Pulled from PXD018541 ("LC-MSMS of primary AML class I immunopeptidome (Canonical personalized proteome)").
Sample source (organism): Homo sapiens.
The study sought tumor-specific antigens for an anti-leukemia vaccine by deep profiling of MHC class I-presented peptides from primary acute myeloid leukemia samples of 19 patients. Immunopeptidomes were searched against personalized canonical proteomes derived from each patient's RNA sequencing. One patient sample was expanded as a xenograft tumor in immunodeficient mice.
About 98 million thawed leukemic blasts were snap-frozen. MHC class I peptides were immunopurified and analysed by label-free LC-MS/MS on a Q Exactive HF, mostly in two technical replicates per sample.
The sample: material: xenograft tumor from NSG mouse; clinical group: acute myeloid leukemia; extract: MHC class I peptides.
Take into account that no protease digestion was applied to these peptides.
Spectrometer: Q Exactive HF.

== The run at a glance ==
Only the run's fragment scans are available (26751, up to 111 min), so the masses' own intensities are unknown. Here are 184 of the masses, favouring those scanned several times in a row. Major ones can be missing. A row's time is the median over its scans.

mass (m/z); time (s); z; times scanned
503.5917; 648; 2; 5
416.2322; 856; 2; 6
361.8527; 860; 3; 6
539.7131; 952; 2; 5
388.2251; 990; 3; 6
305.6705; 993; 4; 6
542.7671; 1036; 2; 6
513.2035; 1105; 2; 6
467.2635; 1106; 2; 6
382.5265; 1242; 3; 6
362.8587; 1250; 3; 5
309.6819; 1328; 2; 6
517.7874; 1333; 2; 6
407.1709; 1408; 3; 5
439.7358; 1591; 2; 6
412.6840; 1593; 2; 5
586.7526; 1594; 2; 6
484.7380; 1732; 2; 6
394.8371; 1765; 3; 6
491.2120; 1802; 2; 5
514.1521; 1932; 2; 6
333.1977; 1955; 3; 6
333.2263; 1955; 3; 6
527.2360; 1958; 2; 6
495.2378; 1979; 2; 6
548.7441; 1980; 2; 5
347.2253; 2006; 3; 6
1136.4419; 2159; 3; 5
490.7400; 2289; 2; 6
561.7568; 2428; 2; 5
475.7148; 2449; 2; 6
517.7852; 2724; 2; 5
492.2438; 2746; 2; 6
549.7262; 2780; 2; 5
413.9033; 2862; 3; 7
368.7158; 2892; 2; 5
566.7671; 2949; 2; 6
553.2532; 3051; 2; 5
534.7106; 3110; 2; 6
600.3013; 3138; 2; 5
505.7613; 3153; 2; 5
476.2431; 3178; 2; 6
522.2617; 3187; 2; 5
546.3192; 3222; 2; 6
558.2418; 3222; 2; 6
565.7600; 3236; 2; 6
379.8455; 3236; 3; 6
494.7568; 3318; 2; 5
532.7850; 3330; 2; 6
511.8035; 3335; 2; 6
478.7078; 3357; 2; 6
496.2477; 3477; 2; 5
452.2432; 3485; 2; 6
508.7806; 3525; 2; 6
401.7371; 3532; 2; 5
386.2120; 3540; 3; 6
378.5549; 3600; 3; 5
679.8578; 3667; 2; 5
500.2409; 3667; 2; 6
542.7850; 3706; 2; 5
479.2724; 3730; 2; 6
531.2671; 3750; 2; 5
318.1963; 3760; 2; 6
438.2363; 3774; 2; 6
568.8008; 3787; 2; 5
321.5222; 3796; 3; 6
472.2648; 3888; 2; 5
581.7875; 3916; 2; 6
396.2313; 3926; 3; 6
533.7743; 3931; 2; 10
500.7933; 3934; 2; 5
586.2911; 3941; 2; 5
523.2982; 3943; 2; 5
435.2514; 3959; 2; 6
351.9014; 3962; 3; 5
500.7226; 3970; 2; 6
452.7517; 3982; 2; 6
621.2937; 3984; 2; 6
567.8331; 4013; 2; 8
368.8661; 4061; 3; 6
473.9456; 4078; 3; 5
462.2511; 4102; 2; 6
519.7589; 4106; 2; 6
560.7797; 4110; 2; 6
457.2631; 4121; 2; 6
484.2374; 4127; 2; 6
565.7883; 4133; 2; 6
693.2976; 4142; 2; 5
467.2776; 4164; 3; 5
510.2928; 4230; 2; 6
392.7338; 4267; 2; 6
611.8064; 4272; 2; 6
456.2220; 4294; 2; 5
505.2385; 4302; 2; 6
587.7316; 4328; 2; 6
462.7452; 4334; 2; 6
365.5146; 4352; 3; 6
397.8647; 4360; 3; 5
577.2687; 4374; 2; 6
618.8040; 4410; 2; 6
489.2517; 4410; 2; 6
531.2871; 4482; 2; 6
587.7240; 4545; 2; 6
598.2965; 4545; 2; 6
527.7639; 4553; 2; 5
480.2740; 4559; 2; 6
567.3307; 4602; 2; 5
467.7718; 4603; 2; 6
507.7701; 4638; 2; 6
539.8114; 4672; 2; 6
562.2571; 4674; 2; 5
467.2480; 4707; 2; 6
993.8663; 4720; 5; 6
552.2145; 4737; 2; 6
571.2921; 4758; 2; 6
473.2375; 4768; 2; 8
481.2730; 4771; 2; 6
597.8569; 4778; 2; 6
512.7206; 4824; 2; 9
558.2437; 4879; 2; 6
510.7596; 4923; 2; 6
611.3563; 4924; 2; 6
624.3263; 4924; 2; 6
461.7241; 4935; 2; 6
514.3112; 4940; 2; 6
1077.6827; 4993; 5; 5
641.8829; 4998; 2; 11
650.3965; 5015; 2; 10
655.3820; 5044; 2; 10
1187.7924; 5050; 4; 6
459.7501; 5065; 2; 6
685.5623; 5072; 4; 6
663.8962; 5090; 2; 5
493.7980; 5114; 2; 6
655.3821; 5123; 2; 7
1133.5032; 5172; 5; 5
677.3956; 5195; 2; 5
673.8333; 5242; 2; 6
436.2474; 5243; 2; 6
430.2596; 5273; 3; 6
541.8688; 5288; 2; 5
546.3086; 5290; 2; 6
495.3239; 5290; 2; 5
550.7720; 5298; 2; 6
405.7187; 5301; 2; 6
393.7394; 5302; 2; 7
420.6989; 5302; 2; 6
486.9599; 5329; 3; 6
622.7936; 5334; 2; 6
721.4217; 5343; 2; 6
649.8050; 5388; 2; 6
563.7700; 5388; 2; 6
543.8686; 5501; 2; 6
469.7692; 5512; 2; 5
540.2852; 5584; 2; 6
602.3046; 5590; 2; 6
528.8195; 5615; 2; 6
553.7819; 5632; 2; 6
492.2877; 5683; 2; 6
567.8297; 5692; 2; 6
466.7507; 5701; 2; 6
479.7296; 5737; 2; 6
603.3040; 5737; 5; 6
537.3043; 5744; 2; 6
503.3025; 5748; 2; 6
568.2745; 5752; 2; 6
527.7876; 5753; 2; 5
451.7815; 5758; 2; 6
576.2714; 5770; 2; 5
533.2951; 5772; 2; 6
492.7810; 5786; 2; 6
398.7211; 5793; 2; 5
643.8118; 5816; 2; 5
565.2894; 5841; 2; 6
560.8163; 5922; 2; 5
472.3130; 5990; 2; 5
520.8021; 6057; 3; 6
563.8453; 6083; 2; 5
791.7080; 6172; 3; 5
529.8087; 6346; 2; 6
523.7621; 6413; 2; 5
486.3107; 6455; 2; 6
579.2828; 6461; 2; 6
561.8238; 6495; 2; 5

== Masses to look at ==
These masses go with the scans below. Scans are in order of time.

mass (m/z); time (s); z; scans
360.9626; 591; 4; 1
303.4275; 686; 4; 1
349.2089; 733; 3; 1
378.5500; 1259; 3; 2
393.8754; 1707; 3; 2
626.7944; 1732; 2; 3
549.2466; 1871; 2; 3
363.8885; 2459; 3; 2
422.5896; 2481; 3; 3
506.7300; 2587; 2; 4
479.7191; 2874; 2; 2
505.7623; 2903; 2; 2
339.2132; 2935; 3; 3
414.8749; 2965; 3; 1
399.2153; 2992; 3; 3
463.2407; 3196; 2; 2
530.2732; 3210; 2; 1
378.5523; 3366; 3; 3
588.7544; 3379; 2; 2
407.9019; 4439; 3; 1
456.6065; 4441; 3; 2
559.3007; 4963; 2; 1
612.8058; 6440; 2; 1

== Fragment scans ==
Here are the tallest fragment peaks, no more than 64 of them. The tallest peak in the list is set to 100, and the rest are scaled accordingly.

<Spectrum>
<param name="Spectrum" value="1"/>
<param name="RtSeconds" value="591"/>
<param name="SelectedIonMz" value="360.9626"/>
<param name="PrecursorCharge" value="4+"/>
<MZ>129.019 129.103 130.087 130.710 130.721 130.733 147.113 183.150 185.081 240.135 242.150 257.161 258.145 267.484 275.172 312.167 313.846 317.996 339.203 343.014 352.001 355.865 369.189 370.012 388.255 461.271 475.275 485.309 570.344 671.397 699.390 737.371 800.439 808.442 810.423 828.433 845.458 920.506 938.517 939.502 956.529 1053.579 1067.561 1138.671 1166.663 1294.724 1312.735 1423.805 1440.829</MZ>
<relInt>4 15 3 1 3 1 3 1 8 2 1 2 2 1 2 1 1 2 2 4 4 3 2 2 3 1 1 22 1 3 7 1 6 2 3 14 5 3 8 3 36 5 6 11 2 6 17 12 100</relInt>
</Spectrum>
Labelled peaks:
* 129.103 = y1-H2O
* 130.087 = y1-NH3
* 147.113 = y1
* 257.161 = y2-H2O
* 258.145 = y2-NH3
* 275.172 = y2
* 339.203 = internal-PLQ
* 388.255 = y3
* 485.309 = y4
* 570.344 = b4
* 671.397 = a5
* 699.390 = b5
* 800.439 = a6
* 810.423 = b6-H2O
* 828.433 = b6
* 938.517 = b7-H2O
* 939.502 = b7-NH3
* 956.529 = b7
* 1053.579 = b8
* 1138.671 = a9
* 1166.663 = b9
* 1294.724 = b10
* 1440.829 = precursor
Putative IDs: {"RRKEEEKPLQK": 0.99}

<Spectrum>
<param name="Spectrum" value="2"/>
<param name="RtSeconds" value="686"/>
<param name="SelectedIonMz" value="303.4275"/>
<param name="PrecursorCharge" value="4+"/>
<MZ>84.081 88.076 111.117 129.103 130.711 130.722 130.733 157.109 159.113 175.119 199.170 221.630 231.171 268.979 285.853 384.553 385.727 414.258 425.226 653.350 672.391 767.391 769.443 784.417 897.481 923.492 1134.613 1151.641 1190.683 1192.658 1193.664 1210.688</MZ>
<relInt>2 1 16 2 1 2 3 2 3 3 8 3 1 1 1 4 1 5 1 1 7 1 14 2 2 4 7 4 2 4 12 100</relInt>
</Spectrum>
Labelled peaks:
* 157.109 = b2 2+
* 175.119 = y1
* 221.630 = b3 2+
* 414.258 = a3
* 425.226 = b3-NH3
* 653.350 = b6
* 672.391 = y6
* 767.391 = b7
* 769.443 = y7
* 923.492 = b8
* 1210.688 = precursor
Putative IDs: {"RREPGGNRLR": 0.99}

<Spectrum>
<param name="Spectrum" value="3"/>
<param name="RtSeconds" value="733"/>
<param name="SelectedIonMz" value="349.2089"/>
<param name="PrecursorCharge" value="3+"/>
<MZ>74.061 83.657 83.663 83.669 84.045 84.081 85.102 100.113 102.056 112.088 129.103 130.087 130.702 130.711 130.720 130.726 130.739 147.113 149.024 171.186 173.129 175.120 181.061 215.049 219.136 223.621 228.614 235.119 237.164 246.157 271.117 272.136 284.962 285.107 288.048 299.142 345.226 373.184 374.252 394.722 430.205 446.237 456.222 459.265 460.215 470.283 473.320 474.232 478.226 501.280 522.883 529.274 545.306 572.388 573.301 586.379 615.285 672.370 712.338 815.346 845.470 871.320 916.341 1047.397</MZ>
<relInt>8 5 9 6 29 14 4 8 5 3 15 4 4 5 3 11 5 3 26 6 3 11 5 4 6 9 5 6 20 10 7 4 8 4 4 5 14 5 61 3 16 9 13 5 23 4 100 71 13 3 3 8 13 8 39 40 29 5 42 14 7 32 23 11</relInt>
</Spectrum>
Labelled peaks:
* 74.061 = y1 2+
* 84.081 = imm K-NH3
* 112.088 = imm R-NH3
* 129.103 = y1-H2O
* 130.087 = y1-NH3
* 147.113 = y1
* 228.614 = b4-H2O 2+
* 237.164 = y4 2+
* 272.136 = b2
* 373.184 = b3
* 374.252 = y3
* 446.237 = a4
* 456.222 = b4-H2O
* 473.320 = y4
* 474.232 = b4
* 545.306 = a5
* 572.388 = y5
* 573.301 = b5
* 672.370 = b6
Putative IDs: {"DRTTVVARK": 0.99}

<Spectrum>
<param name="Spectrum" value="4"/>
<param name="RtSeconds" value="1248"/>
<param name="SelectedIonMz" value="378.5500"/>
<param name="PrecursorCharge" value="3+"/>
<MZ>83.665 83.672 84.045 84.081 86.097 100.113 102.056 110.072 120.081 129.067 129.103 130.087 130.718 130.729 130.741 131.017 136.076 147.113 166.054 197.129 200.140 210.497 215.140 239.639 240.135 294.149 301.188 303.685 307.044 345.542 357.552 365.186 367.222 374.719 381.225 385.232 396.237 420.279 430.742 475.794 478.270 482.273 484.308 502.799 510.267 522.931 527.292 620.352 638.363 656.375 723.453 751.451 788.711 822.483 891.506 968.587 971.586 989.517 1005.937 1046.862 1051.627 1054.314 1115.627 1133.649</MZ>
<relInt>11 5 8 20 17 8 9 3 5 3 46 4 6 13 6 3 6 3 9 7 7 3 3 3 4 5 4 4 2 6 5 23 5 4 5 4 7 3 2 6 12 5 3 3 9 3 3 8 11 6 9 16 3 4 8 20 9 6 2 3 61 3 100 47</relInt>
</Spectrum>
Labelled peaks:
* 84.045 = imm E-H2O
* 84.081 = imm K-NH3
* 86.097 = imm L/I
* 102.056 = a1
* 166.054 = y1
* 215.140 = a2
* 239.639 = y4 2+
* 294.149 = y2
* 301.188 = y3-CH4SO
* 303.685 = y5 2+
* 365.186 = y3
* 381.225 = b3-H2O
* 385.232 = b6 2+
* 475.794 = b8-H2O 2+
* 478.270 = y4
* 502.799 = y8 2+
* 510.267 = b4-H2O
* 638.363 = b5-H2O
* 656.375 = b5
* 751.451 = b6-H2O
* 822.483 = b7-H2O
* 891.506 = y7
* 968.587 = b8
Putative IDs: {"EIREKLAKM[Oxidation]": 0.99}

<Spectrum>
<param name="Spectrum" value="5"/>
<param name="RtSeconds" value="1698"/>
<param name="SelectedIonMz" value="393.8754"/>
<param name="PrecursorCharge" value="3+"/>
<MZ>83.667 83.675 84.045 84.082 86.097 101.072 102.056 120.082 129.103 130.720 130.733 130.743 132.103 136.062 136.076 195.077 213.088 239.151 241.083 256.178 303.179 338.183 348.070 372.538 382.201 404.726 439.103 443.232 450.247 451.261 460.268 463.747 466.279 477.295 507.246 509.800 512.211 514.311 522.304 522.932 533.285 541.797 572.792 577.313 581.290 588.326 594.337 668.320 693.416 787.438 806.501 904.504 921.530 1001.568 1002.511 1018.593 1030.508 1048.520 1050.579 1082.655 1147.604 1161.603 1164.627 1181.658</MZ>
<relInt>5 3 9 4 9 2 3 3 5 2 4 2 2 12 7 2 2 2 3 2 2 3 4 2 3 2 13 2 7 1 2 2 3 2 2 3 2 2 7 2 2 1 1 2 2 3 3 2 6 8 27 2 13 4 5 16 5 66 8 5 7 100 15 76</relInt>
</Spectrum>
Labelled peaks:
* 84.045 = imm E-H2O
* 84.082 = imm K-NH3
* 86.097 = imm L/I
* 102.056 = a1
* 132.103 = y1
* 136.076 = imm Y
* 241.083 = b2-H2O
* 443.232 = b7 2+
* 512.211 = b4-H2O
* 522.304 = y4
* 806.501 = y6
* 904.504 = y7-NH3
* 921.530 = y7
* 1030.508 = b8-H2O
* 1048.520 = b8
* 1050.579 = y8
Putative IDs: {"EEDRKARYL": 0.99}

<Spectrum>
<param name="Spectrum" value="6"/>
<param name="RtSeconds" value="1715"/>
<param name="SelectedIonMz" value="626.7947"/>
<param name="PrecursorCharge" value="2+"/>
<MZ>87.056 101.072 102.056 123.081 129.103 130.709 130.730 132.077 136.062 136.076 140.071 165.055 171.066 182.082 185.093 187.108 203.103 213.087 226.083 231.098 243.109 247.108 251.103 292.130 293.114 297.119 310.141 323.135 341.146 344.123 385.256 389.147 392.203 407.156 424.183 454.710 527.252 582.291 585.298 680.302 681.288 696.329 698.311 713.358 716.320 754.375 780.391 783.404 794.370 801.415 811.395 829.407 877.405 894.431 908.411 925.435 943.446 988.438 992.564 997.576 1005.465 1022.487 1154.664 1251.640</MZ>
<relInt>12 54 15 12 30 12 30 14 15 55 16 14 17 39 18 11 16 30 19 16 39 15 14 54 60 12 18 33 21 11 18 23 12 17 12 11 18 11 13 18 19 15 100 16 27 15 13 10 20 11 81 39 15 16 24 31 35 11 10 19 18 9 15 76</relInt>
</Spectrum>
Labelled peaks:
* 87.056 = imm N
* 101.072 = imm Q
* 102.056 = a1
* 136.076 = imm Y
* 182.082 = y1
* 203.103 = a2
* 213.087 = b2-H2O
* 231.098 = b2
* 243.109 = internal-QN
* 292.130 = y2-H2O
* 293.114 = y2-NH3
* 310.141 = y2
* 341.146 = b3-H2O
* 407.156 = y3-NH3
* 424.183 = y3
* 527.252 = b9-H2O 2+
* 698.311 = b6-H2O
* 716.320 = b6
* 780.391 = y6
* 801.415 = a7
* 811.395 = b7-H2O
* 829.407 = b7
* 877.405 = y7-NH3
* 894.431 = y7
* 925.435 = b8-H2O
* 943.446 = b8
* 1005.465 = y8-NH3
* 1022.487 = y8
Putative IDs: {"ETQNKDINQY": 0.99}

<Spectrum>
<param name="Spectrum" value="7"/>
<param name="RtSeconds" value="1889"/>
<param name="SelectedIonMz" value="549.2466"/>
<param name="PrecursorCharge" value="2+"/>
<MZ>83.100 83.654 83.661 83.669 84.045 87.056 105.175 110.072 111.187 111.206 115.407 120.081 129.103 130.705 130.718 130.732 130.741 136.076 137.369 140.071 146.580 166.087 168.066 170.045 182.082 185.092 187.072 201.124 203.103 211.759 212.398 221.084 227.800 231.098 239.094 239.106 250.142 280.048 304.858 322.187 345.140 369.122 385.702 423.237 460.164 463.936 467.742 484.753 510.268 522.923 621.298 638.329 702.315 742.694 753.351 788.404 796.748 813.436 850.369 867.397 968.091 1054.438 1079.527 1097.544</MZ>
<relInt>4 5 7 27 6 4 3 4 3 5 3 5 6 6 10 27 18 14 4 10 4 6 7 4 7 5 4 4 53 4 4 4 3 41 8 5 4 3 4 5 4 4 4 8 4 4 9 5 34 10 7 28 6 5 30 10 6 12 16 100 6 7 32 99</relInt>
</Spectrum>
Labelled peaks:
* 84.045 = imm E-H2O
* 87.056 = imm N
* 120.081 = imm F
* 166.087 = y1
* 203.103 = a2
* 231.098 = b2
* 322.187 = y2
* 345.140 = b3
* 423.237 = y3
* 460.164 = b4
* 510.268 = y4
* 621.298 = y5-NH3
* 638.329 = y5
* 753.351 = y6
* 850.369 = y7-NH3
* 867.397 = y7
Putative IDs: {"TENDQSTRF": 0.99}

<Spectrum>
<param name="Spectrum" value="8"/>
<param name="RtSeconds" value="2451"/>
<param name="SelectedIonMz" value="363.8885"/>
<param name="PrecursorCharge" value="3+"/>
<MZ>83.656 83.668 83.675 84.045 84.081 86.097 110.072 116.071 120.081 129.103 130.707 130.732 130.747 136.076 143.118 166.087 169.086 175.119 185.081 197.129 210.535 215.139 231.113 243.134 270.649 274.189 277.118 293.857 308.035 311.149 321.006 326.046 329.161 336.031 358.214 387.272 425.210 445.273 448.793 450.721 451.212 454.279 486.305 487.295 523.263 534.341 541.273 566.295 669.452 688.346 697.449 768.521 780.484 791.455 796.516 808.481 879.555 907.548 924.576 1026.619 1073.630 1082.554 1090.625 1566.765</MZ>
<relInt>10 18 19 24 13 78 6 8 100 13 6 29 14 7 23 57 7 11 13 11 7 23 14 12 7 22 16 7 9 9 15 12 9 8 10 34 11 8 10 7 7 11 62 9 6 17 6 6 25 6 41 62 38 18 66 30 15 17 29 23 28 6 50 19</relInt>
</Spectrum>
Labelled peaks:
* 84.045 = imm Q-NH3
* 84.081 = imm K-NH3
* 120.081 = imm F
* 166.087 = y1
* 277.118 = y2-NH3
* 358.214 = precursor-NH3 3+
* 454.279 = b8-NH3 2+
* 669.452 = a6
* 697.449 = b6
* 768.521 = a7
* 796.516 = b7
* 907.548 = b8-NH3
* 924.576 = b8
Putative IDs: {"GRKKQVVQF": 0.65, "none of these": 0.35}

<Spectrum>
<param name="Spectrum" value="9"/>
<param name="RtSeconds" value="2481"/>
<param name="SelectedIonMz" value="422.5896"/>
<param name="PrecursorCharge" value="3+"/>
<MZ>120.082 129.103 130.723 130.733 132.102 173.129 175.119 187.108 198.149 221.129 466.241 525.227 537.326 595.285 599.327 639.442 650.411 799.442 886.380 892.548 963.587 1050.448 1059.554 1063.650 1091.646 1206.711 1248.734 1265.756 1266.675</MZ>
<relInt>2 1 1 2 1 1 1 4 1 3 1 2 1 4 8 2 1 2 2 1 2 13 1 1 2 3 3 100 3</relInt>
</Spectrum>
Labelled peaks:
* 175.119 = y1
* 537.326 = b4-NH3
* 599.327 = y6
* 650.411 = b5-NH3
* 892.548 = b8
* 963.587 = b9
* 1063.650 = a10
* 1091.646 = b10
* 1265.756 = precursor
Putative IDs: {"RRLQLPGAAQR": 0.90}

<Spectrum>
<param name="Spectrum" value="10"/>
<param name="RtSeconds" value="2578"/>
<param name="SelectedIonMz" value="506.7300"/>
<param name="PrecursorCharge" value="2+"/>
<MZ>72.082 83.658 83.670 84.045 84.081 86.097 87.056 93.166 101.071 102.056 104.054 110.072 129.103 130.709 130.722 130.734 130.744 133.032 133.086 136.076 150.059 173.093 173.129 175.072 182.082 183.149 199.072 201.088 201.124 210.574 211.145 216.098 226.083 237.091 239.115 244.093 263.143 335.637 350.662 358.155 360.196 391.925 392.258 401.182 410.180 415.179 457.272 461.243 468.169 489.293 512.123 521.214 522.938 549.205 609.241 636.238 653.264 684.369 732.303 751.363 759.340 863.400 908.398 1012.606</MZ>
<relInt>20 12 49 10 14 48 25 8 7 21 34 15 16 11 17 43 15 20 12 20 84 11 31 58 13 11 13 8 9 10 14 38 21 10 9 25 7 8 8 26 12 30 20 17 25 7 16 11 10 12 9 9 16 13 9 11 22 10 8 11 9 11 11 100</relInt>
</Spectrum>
Labelled peaks:
* 84.045 = imm E-H2O
* 86.097 = imm L/I
* 87.056 = a1
* 102.056 = imm E
* 104.054 = imm M
* 110.072 = imm H
* 150.059 = y1
* 216.098 = a2
* 226.083 = b2-H2O
* 244.093 = b2
* 263.143 = y2
* 360.196 = y3
* 410.180 = internal-NGHT
* 461.243 = y4
* 636.238 = b6-NH3
* 653.264 = b6
* 732.303 = b7-H2O
* 751.363 = y7-H2O
* 863.400 = b8
Putative IDs: {"NENGHTPLM": 0.99}

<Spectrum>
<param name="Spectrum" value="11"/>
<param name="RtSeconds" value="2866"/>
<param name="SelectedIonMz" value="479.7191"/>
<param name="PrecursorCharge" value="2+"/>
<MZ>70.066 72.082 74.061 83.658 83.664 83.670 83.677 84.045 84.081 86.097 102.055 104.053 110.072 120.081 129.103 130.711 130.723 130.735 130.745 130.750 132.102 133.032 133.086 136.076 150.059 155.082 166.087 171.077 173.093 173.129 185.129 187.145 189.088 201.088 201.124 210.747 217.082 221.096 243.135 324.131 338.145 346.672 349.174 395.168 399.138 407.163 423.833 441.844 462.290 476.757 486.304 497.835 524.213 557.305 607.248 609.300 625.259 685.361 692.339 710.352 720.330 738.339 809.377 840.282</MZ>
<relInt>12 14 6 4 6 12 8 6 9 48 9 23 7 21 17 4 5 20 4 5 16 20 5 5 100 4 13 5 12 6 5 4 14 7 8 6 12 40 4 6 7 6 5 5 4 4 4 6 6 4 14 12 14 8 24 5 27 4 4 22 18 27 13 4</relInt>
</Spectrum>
Labelled peaks:
* 74.061 = imm T
* 84.045 = imm E-H2O
* 86.097 = imm L/I
* 102.055 = imm E
* 104.053 = imm M
* 110.072 = imm H
* 150.059 = y1
* 173.093 = a2
* 185.129 = internal-LA
* 201.088 = b2
* 221.096 = y2
* 324.131 = internal-EHG
* 338.145 = b3
* 395.168 = b4
* 524.213 = b5
* 607.248 = b6-H2O
* 625.259 = b6
* 710.352 = a7
* 720.330 = b7-H2O
* 738.339 = b7
* 809.377 = b8
Putative IDs: {"AEHGETLAM": 0.99}

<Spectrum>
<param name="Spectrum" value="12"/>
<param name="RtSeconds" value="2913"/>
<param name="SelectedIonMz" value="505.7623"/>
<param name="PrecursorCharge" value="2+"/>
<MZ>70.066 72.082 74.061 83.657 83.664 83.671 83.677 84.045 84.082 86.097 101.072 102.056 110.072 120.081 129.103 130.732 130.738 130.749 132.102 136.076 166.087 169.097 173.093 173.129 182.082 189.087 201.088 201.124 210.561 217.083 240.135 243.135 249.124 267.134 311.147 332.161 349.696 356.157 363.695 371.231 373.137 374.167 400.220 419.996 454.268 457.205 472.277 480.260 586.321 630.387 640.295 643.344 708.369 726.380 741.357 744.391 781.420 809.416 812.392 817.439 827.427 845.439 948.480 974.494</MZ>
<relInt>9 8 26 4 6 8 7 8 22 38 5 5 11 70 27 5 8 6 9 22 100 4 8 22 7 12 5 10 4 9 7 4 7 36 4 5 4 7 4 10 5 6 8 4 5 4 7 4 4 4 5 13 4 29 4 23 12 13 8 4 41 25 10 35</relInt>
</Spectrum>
Labelled peaks:
* 74.061 = imm T
* 84.045 = imm E-H2O
* 84.082 = imm K-NH3
* 86.097 = imm L/I
* 102.056 = imm E
* 120.081 = imm F
* 166.087 = y1
* 240.135 = b2-H2O
* 243.135 = internal-EL
* 249.124 = y2-H2O
* 267.134 = y2
* 363.695 = b8-H2O 2+
* 371.231 = b3
* 454.268 = b4-H2O
* 472.277 = b4
* 586.321 = b6
* 640.295 = y7
* 643.344 = b7
* 726.380 = b8-H2O
* 744.391 = b8
* 817.439 = a9
* 827.427 = b9-H2O
* 845.439 = b9
Putative IDs: {"KELTGGGTTF": 0.99}

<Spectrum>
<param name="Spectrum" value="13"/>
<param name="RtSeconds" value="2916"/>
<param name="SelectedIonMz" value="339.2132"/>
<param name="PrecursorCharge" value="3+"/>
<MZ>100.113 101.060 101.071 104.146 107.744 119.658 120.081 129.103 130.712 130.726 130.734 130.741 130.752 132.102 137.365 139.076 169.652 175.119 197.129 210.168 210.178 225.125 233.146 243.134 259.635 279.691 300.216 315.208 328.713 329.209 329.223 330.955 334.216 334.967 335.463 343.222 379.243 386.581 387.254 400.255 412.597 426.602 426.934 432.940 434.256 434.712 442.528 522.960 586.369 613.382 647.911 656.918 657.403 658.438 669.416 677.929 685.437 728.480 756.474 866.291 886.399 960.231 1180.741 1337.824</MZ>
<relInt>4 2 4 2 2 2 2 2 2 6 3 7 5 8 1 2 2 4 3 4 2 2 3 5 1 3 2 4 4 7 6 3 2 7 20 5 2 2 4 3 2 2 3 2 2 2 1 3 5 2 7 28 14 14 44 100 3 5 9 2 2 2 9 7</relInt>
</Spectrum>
Labelled peaks:
* 101.071 = imm Q
* 132.102 = y1
* 243.134 = y2-NH3
* 334.216 = b6-H2O 2+
* 343.222 = b6 2+
* 434.256 = b8-NH3 2+
* 586.369 = b5
* 685.437 = b6
* 728.480 = a7
* 756.474 = b7
Putative IDs: {"KRTTVVAQL": 0.90}

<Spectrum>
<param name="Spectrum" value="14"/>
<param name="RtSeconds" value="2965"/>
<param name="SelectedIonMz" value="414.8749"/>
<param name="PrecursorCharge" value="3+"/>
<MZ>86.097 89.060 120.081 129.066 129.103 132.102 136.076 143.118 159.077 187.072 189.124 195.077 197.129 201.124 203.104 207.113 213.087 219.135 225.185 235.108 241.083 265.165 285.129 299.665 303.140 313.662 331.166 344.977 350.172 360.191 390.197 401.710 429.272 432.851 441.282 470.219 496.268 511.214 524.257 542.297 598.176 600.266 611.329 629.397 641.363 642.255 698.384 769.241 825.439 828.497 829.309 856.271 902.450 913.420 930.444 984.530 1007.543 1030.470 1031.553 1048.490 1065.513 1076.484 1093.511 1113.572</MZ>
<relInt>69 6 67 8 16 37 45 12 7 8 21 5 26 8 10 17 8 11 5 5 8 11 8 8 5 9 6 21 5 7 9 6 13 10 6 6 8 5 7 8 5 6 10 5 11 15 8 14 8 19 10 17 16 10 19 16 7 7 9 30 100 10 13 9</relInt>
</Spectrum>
Labelled peaks:
* 86.097 = imm L/I
* 132.102 = y1
* 136.076 = imm Y
* 241.083 = b2-H2O
* 611.329 = internal-KRYY
* 930.444 = b7-H2O
* 984.530 = y7
* 1093.511 = b8-H2O
* 1113.572 = y8
Putative IDs: {"EENQKRYYL": 0.90}

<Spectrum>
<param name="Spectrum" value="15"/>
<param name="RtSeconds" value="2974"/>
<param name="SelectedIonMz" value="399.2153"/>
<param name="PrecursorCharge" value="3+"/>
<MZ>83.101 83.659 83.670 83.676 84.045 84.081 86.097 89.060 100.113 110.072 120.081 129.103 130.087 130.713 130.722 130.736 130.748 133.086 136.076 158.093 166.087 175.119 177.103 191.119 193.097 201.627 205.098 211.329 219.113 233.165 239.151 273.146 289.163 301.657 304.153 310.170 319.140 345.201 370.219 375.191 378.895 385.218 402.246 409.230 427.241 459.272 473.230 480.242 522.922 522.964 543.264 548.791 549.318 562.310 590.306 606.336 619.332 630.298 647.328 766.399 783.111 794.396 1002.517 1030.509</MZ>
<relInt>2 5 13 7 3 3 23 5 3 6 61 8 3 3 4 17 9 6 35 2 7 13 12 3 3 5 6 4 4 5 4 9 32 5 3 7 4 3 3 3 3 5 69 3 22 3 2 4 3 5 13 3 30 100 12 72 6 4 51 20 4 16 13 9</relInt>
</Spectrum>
Labelled peaks:
* 86.097 = imm L/I
* 120.081 = imm F
* 136.076 = imm Y
* 158.093 = y1-NH3
* 175.119 = y1
* 177.103 = b3-NH3 2+
* 201.627 = y3 2+
* 205.098 = internal-GF
* 239.151 = b2-NH3
* 289.163 = y2
* 370.219 = b3
* 385.218 = y3-NH3
* 402.246 = y3
* 409.230 = b4-H2O
* 427.241 = b4
* 548.791 = y9 2+
* 549.318 = y4
* 562.310 = a5
* 590.306 = b5
* 606.336 = y5
* 619.332 = a6
* 630.298 = b6-NH3
* 647.328 = b6
* 766.399 = a7
* 794.396 = b7
Putative IDs: {"VRNGYGFINR": 0.99}

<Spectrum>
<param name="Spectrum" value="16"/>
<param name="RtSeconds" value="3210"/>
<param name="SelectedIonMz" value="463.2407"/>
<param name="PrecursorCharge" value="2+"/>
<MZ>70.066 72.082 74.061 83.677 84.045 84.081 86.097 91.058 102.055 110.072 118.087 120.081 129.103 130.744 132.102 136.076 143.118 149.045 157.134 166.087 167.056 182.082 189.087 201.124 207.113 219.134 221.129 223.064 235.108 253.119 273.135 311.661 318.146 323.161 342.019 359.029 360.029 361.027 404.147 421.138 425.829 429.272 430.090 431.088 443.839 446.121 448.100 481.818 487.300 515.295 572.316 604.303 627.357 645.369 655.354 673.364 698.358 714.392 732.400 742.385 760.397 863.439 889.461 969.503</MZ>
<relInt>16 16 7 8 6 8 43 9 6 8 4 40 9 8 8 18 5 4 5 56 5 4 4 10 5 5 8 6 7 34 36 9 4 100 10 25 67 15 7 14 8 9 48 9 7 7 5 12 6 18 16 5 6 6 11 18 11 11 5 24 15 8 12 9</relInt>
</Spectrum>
Labelled peaks:
* 74.061 = imm T
* 86.097 = imm L/I
* 120.081 = imm F
* 166.087 = y1
* 235.108 = y2-H2O
* 253.119 = y2
* 487.300 = a5
* 515.295 = b5
* 572.316 = b6
* 645.369 = a7
* 655.354 = b7-H2O
* 673.364 = b7
* 732.400 = a8
* 742.385 = b8-H2O
* 760.397 = b8
Putative IDs: {"GRSTIGTSF": 0.99}

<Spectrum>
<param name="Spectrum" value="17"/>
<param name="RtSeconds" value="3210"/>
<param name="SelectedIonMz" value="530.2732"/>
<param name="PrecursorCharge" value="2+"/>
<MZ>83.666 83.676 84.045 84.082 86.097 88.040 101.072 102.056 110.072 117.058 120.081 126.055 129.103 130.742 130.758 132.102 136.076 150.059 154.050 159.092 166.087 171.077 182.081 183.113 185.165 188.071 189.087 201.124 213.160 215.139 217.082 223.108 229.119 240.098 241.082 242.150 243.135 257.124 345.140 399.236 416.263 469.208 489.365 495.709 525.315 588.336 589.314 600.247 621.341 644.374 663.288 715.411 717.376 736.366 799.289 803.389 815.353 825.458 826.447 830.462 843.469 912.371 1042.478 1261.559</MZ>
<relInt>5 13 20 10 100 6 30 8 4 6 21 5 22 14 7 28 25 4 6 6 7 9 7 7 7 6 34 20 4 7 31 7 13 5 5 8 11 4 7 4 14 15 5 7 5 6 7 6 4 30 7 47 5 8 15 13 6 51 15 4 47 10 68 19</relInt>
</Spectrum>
Labelled peaks:
* 84.045 = imm E-H2O
* 86.097 = imm L/I
* 88.040 = imm D
* 101.072 = imm Q
* 102.056 = imm E
* 132.102 = y1
* 189.087 = a2
* 201.124 = internal-DL-CO
* 217.082 = b2
* 229.119 = internal-DL
* 242.150 = y2-H2O
* 243.135 = y2-NH3
* 345.140 = b3
* 399.236 = y3-NH3
* 416.263 = y3
* 644.374 = y5
* 715.411 = y6
* 825.458 = y7-H2O
* 826.447 = y7-NH3
* 843.469 = y7
Putative IDs: {"SEQADLRQL": 0.99}

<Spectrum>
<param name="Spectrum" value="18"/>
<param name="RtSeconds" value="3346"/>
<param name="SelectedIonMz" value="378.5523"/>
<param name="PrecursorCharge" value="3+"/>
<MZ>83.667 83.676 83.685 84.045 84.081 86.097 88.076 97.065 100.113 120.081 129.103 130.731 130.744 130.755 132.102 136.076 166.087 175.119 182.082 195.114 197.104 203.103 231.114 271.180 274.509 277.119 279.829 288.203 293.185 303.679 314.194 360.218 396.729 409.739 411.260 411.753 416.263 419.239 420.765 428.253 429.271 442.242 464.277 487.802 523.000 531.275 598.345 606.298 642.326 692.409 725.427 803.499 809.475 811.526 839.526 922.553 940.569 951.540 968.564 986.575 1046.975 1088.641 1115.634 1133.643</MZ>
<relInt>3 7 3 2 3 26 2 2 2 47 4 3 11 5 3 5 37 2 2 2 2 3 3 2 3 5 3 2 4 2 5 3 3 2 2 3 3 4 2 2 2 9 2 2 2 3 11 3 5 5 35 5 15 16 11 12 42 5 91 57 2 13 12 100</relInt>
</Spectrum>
Labelled peaks:
* 84.045 = imm E-H2O
* 84.081 = imm K-NH3
* 86.097 = imm L/I
* 120.081 = imm F
* 166.087 = y1
* 197.104 = b2-NH3
* 277.119 = y2-H2O
* 411.260 = b7-H2O 2+
* 411.753 = b7-NH3 2+
* 442.242 = b4
* 598.345 = b5
* 692.409 = y5
* 811.526 = a7
* 839.526 = b7
* 940.569 = a8
* 951.540 = b8-NH3
* 968.564 = b8
* 1133.643 = precursor
Putative IDs: {"GRIDRKIEF": 0.60, "GRLDRKIEF": 0.35}
Leucine and isoleucine cannot be told apart here.

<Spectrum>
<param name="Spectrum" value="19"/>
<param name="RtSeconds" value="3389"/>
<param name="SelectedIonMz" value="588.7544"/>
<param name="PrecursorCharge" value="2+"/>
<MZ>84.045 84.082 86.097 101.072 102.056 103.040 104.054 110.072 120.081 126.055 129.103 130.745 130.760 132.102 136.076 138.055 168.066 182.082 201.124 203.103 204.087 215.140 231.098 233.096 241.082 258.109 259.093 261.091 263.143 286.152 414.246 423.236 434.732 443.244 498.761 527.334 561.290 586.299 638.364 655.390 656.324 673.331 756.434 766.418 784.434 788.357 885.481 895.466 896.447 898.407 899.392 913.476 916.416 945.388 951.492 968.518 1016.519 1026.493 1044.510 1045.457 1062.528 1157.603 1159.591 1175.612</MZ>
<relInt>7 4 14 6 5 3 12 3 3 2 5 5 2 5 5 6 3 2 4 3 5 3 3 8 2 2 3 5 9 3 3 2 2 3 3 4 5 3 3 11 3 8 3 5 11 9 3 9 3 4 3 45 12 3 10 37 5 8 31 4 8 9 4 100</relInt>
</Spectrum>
Labelled peaks:
* 84.045 = imm E-H2O
* 101.072 = imm Q
* 102.056 = imm E
* 104.054 = imm M
* 120.081 = imm F
* 136.076 = imm Y
* 233.096 = a2
* 261.091 = b2
* 423.236 = y3
* 586.299 = y4
* 673.331 = y5
* 788.357 = y6
* 898.407 = y7-H2O
* 899.392 = y7-NH3
* 916.416 = y7
* 1045.457 = y8
Putative IDs: {"MEQDSYTRF": 0.90}
Looks chimeric with: REKLQEEML, 2+, precursor 588.31. Ions: y1 132.102, y2 263.143, b2 286.152, b3 414.246, b4 527.334, b5 655.390, b6 784.434, b7 913.476, b8 1044.510

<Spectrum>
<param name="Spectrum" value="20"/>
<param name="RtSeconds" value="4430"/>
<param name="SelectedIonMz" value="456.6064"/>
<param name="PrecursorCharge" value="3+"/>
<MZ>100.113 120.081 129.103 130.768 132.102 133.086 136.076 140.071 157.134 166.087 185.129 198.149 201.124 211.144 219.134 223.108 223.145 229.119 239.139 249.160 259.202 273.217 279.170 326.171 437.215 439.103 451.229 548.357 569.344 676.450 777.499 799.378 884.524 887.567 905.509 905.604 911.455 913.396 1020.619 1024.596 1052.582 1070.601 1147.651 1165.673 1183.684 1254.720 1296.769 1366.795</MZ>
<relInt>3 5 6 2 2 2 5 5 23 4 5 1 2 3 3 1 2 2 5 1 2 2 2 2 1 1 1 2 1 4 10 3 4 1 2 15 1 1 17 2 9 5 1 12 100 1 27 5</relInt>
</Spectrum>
Labelled peaks:
* 120.081 = imm F
* 132.102 = y1
* 136.076 = imm Y
* 157.134 = a2
* 185.129 = b2
* 279.170 = y2
* 548.357 = y4
* 676.450 = y5
* 777.499 = y6
* 1020.619 = y8
* 1165.673 = y9-H2O
* 1183.684 = y9
* 1296.769 = y10
Putative IDs: {"ALYDKTKRIFL": 0.99}

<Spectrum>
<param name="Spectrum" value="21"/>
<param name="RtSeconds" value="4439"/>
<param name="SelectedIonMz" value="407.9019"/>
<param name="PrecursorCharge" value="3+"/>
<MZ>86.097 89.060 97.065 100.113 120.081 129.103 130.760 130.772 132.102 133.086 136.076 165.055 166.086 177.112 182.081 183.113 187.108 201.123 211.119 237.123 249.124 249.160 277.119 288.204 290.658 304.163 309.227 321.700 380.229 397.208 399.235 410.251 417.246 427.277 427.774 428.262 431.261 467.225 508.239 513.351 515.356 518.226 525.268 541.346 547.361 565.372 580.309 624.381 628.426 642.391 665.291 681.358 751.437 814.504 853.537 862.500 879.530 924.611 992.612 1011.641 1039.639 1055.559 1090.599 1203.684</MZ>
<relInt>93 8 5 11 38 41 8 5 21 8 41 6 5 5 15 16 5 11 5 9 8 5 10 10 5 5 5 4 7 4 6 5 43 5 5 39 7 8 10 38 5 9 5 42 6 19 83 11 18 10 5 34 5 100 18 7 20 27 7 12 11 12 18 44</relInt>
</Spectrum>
Labelled peaks:
* 86.097 = imm L/I
* 132.102 = y1
* 136.076 = imm Y
* 183.113 = internal-LS-H2O
* 201.123 = internal-LS
* 211.119 = b2-NH3
* 288.204 = y2
* 290.658 = y4 2+
* 321.700 = b6 2+
* 399.235 = y3-H2O
* 410.251 = b4-H2O
* 417.246 = y3
* 428.262 = b4
* 513.351 = a5
* 541.346 = b5
* 580.309 = y4
* 624.381 = b6-H2O
* 642.391 = b6
* 681.358 = y5
* 1090.599 = b9
Putative IDs: {"ARLSLTYERL": 0.99}

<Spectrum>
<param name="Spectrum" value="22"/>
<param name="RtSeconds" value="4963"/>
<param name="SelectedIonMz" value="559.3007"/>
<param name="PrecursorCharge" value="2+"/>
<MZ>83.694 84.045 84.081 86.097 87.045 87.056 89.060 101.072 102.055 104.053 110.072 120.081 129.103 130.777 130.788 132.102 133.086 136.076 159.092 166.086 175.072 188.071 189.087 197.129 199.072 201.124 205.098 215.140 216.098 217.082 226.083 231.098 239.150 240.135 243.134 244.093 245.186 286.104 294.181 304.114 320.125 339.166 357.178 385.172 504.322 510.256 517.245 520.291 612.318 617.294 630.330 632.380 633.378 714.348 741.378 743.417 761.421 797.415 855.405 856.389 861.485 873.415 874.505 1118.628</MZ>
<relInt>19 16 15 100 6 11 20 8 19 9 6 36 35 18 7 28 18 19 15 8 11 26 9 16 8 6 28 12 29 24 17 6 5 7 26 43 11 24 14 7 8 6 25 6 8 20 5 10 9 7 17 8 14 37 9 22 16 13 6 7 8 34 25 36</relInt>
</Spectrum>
Labelled peaks:
* 84.045 = imm E-H2O
* 84.081 = imm K-NH3
* 86.097 = imm L/I
* 87.056 = a1
* 101.072 = imm Q
* 102.055 = imm E
* 104.053 = imm M
* 132.102 = y1
* 216.098 = a2
* 226.083 = b2-H2O
* 244.093 = b2
* 245.186 = y2
* 339.166 = b3-H2O
* 357.178 = b3
* 504.322 = y4
* 517.245 = internal-EQKM
* 632.380 = y5
* 743.417 = y6-H2O
* 761.421 = y6
* 855.405 = b7-H2O
* 856.389 = b7-NH3
* 873.415 = b7
* 874.505 = y7
Putative IDs: {"NELEQKMLL": 0.99}

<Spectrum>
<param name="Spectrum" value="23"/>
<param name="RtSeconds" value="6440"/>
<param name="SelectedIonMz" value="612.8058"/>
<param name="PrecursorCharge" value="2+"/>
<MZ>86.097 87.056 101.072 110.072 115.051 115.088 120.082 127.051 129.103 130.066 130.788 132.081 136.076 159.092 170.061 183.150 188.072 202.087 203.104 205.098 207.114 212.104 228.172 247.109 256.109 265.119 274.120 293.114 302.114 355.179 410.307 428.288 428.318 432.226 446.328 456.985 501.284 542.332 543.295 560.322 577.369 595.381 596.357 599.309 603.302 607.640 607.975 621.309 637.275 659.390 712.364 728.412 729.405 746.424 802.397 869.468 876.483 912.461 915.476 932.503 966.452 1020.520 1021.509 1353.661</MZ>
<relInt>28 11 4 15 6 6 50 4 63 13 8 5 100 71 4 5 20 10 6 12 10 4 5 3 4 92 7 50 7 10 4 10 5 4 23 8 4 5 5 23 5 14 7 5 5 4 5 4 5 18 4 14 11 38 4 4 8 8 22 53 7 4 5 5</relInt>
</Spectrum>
Labelled peaks:
* 86.097 = imm L/I
* 87.056 = imm N
* 136.076 = imm Y
* 159.092 = imm W
* 205.098 = y1
* 228.172 = internal-VK
* 256.109 = internal-WS-H2O
* 265.119 = a2
* 274.120 = internal-WS
* 293.114 = b2
* 302.114 = y2-NH3
* 428.288 = internal-SVKL
* 432.226 = y3
* 501.284 = internal-WSVK
* 543.295 = y4-NH3
* 560.322 = y4
* 659.390 = y5
* 728.412 = y6-H2O
* 746.424 = y6
* 915.476 = y7-NH3
* 932.503 = y7
* 1020.520 = b8
Putative IDs: {"YEWSVKLNW": 0.99}

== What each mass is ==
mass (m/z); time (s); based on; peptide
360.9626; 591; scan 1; RRKEEEKPLQK
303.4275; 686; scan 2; RREPGGNRLR
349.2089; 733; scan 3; DRTTVVARK
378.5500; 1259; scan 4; EIREKLAKM[Oxidation]
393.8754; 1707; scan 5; EEDRKARYL
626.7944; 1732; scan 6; ETQNKDINQY
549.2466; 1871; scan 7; TENDQSTRF
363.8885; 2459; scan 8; GRKKQVVQF (uncertain)
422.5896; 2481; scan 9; RRLQLPGAAQR
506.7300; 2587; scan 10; NENGHTPLM
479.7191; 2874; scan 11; AEHGETLAM
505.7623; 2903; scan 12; KELTGGGTTF
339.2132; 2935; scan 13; KRTTVVAQL
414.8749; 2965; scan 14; EENQKRYYL
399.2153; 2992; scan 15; VRNGYGFINR
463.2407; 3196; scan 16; GRSTIGTSF
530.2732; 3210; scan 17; SEQADLRQL
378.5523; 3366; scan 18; GRIDRKIEF (I or L uncertain)
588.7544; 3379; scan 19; MEQDSYTRF
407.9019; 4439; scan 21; ARLSLTYERL
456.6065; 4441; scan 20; ALYDKTKRIFL
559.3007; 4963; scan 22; NELEQKMLL
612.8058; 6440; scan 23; YEWSVKLNW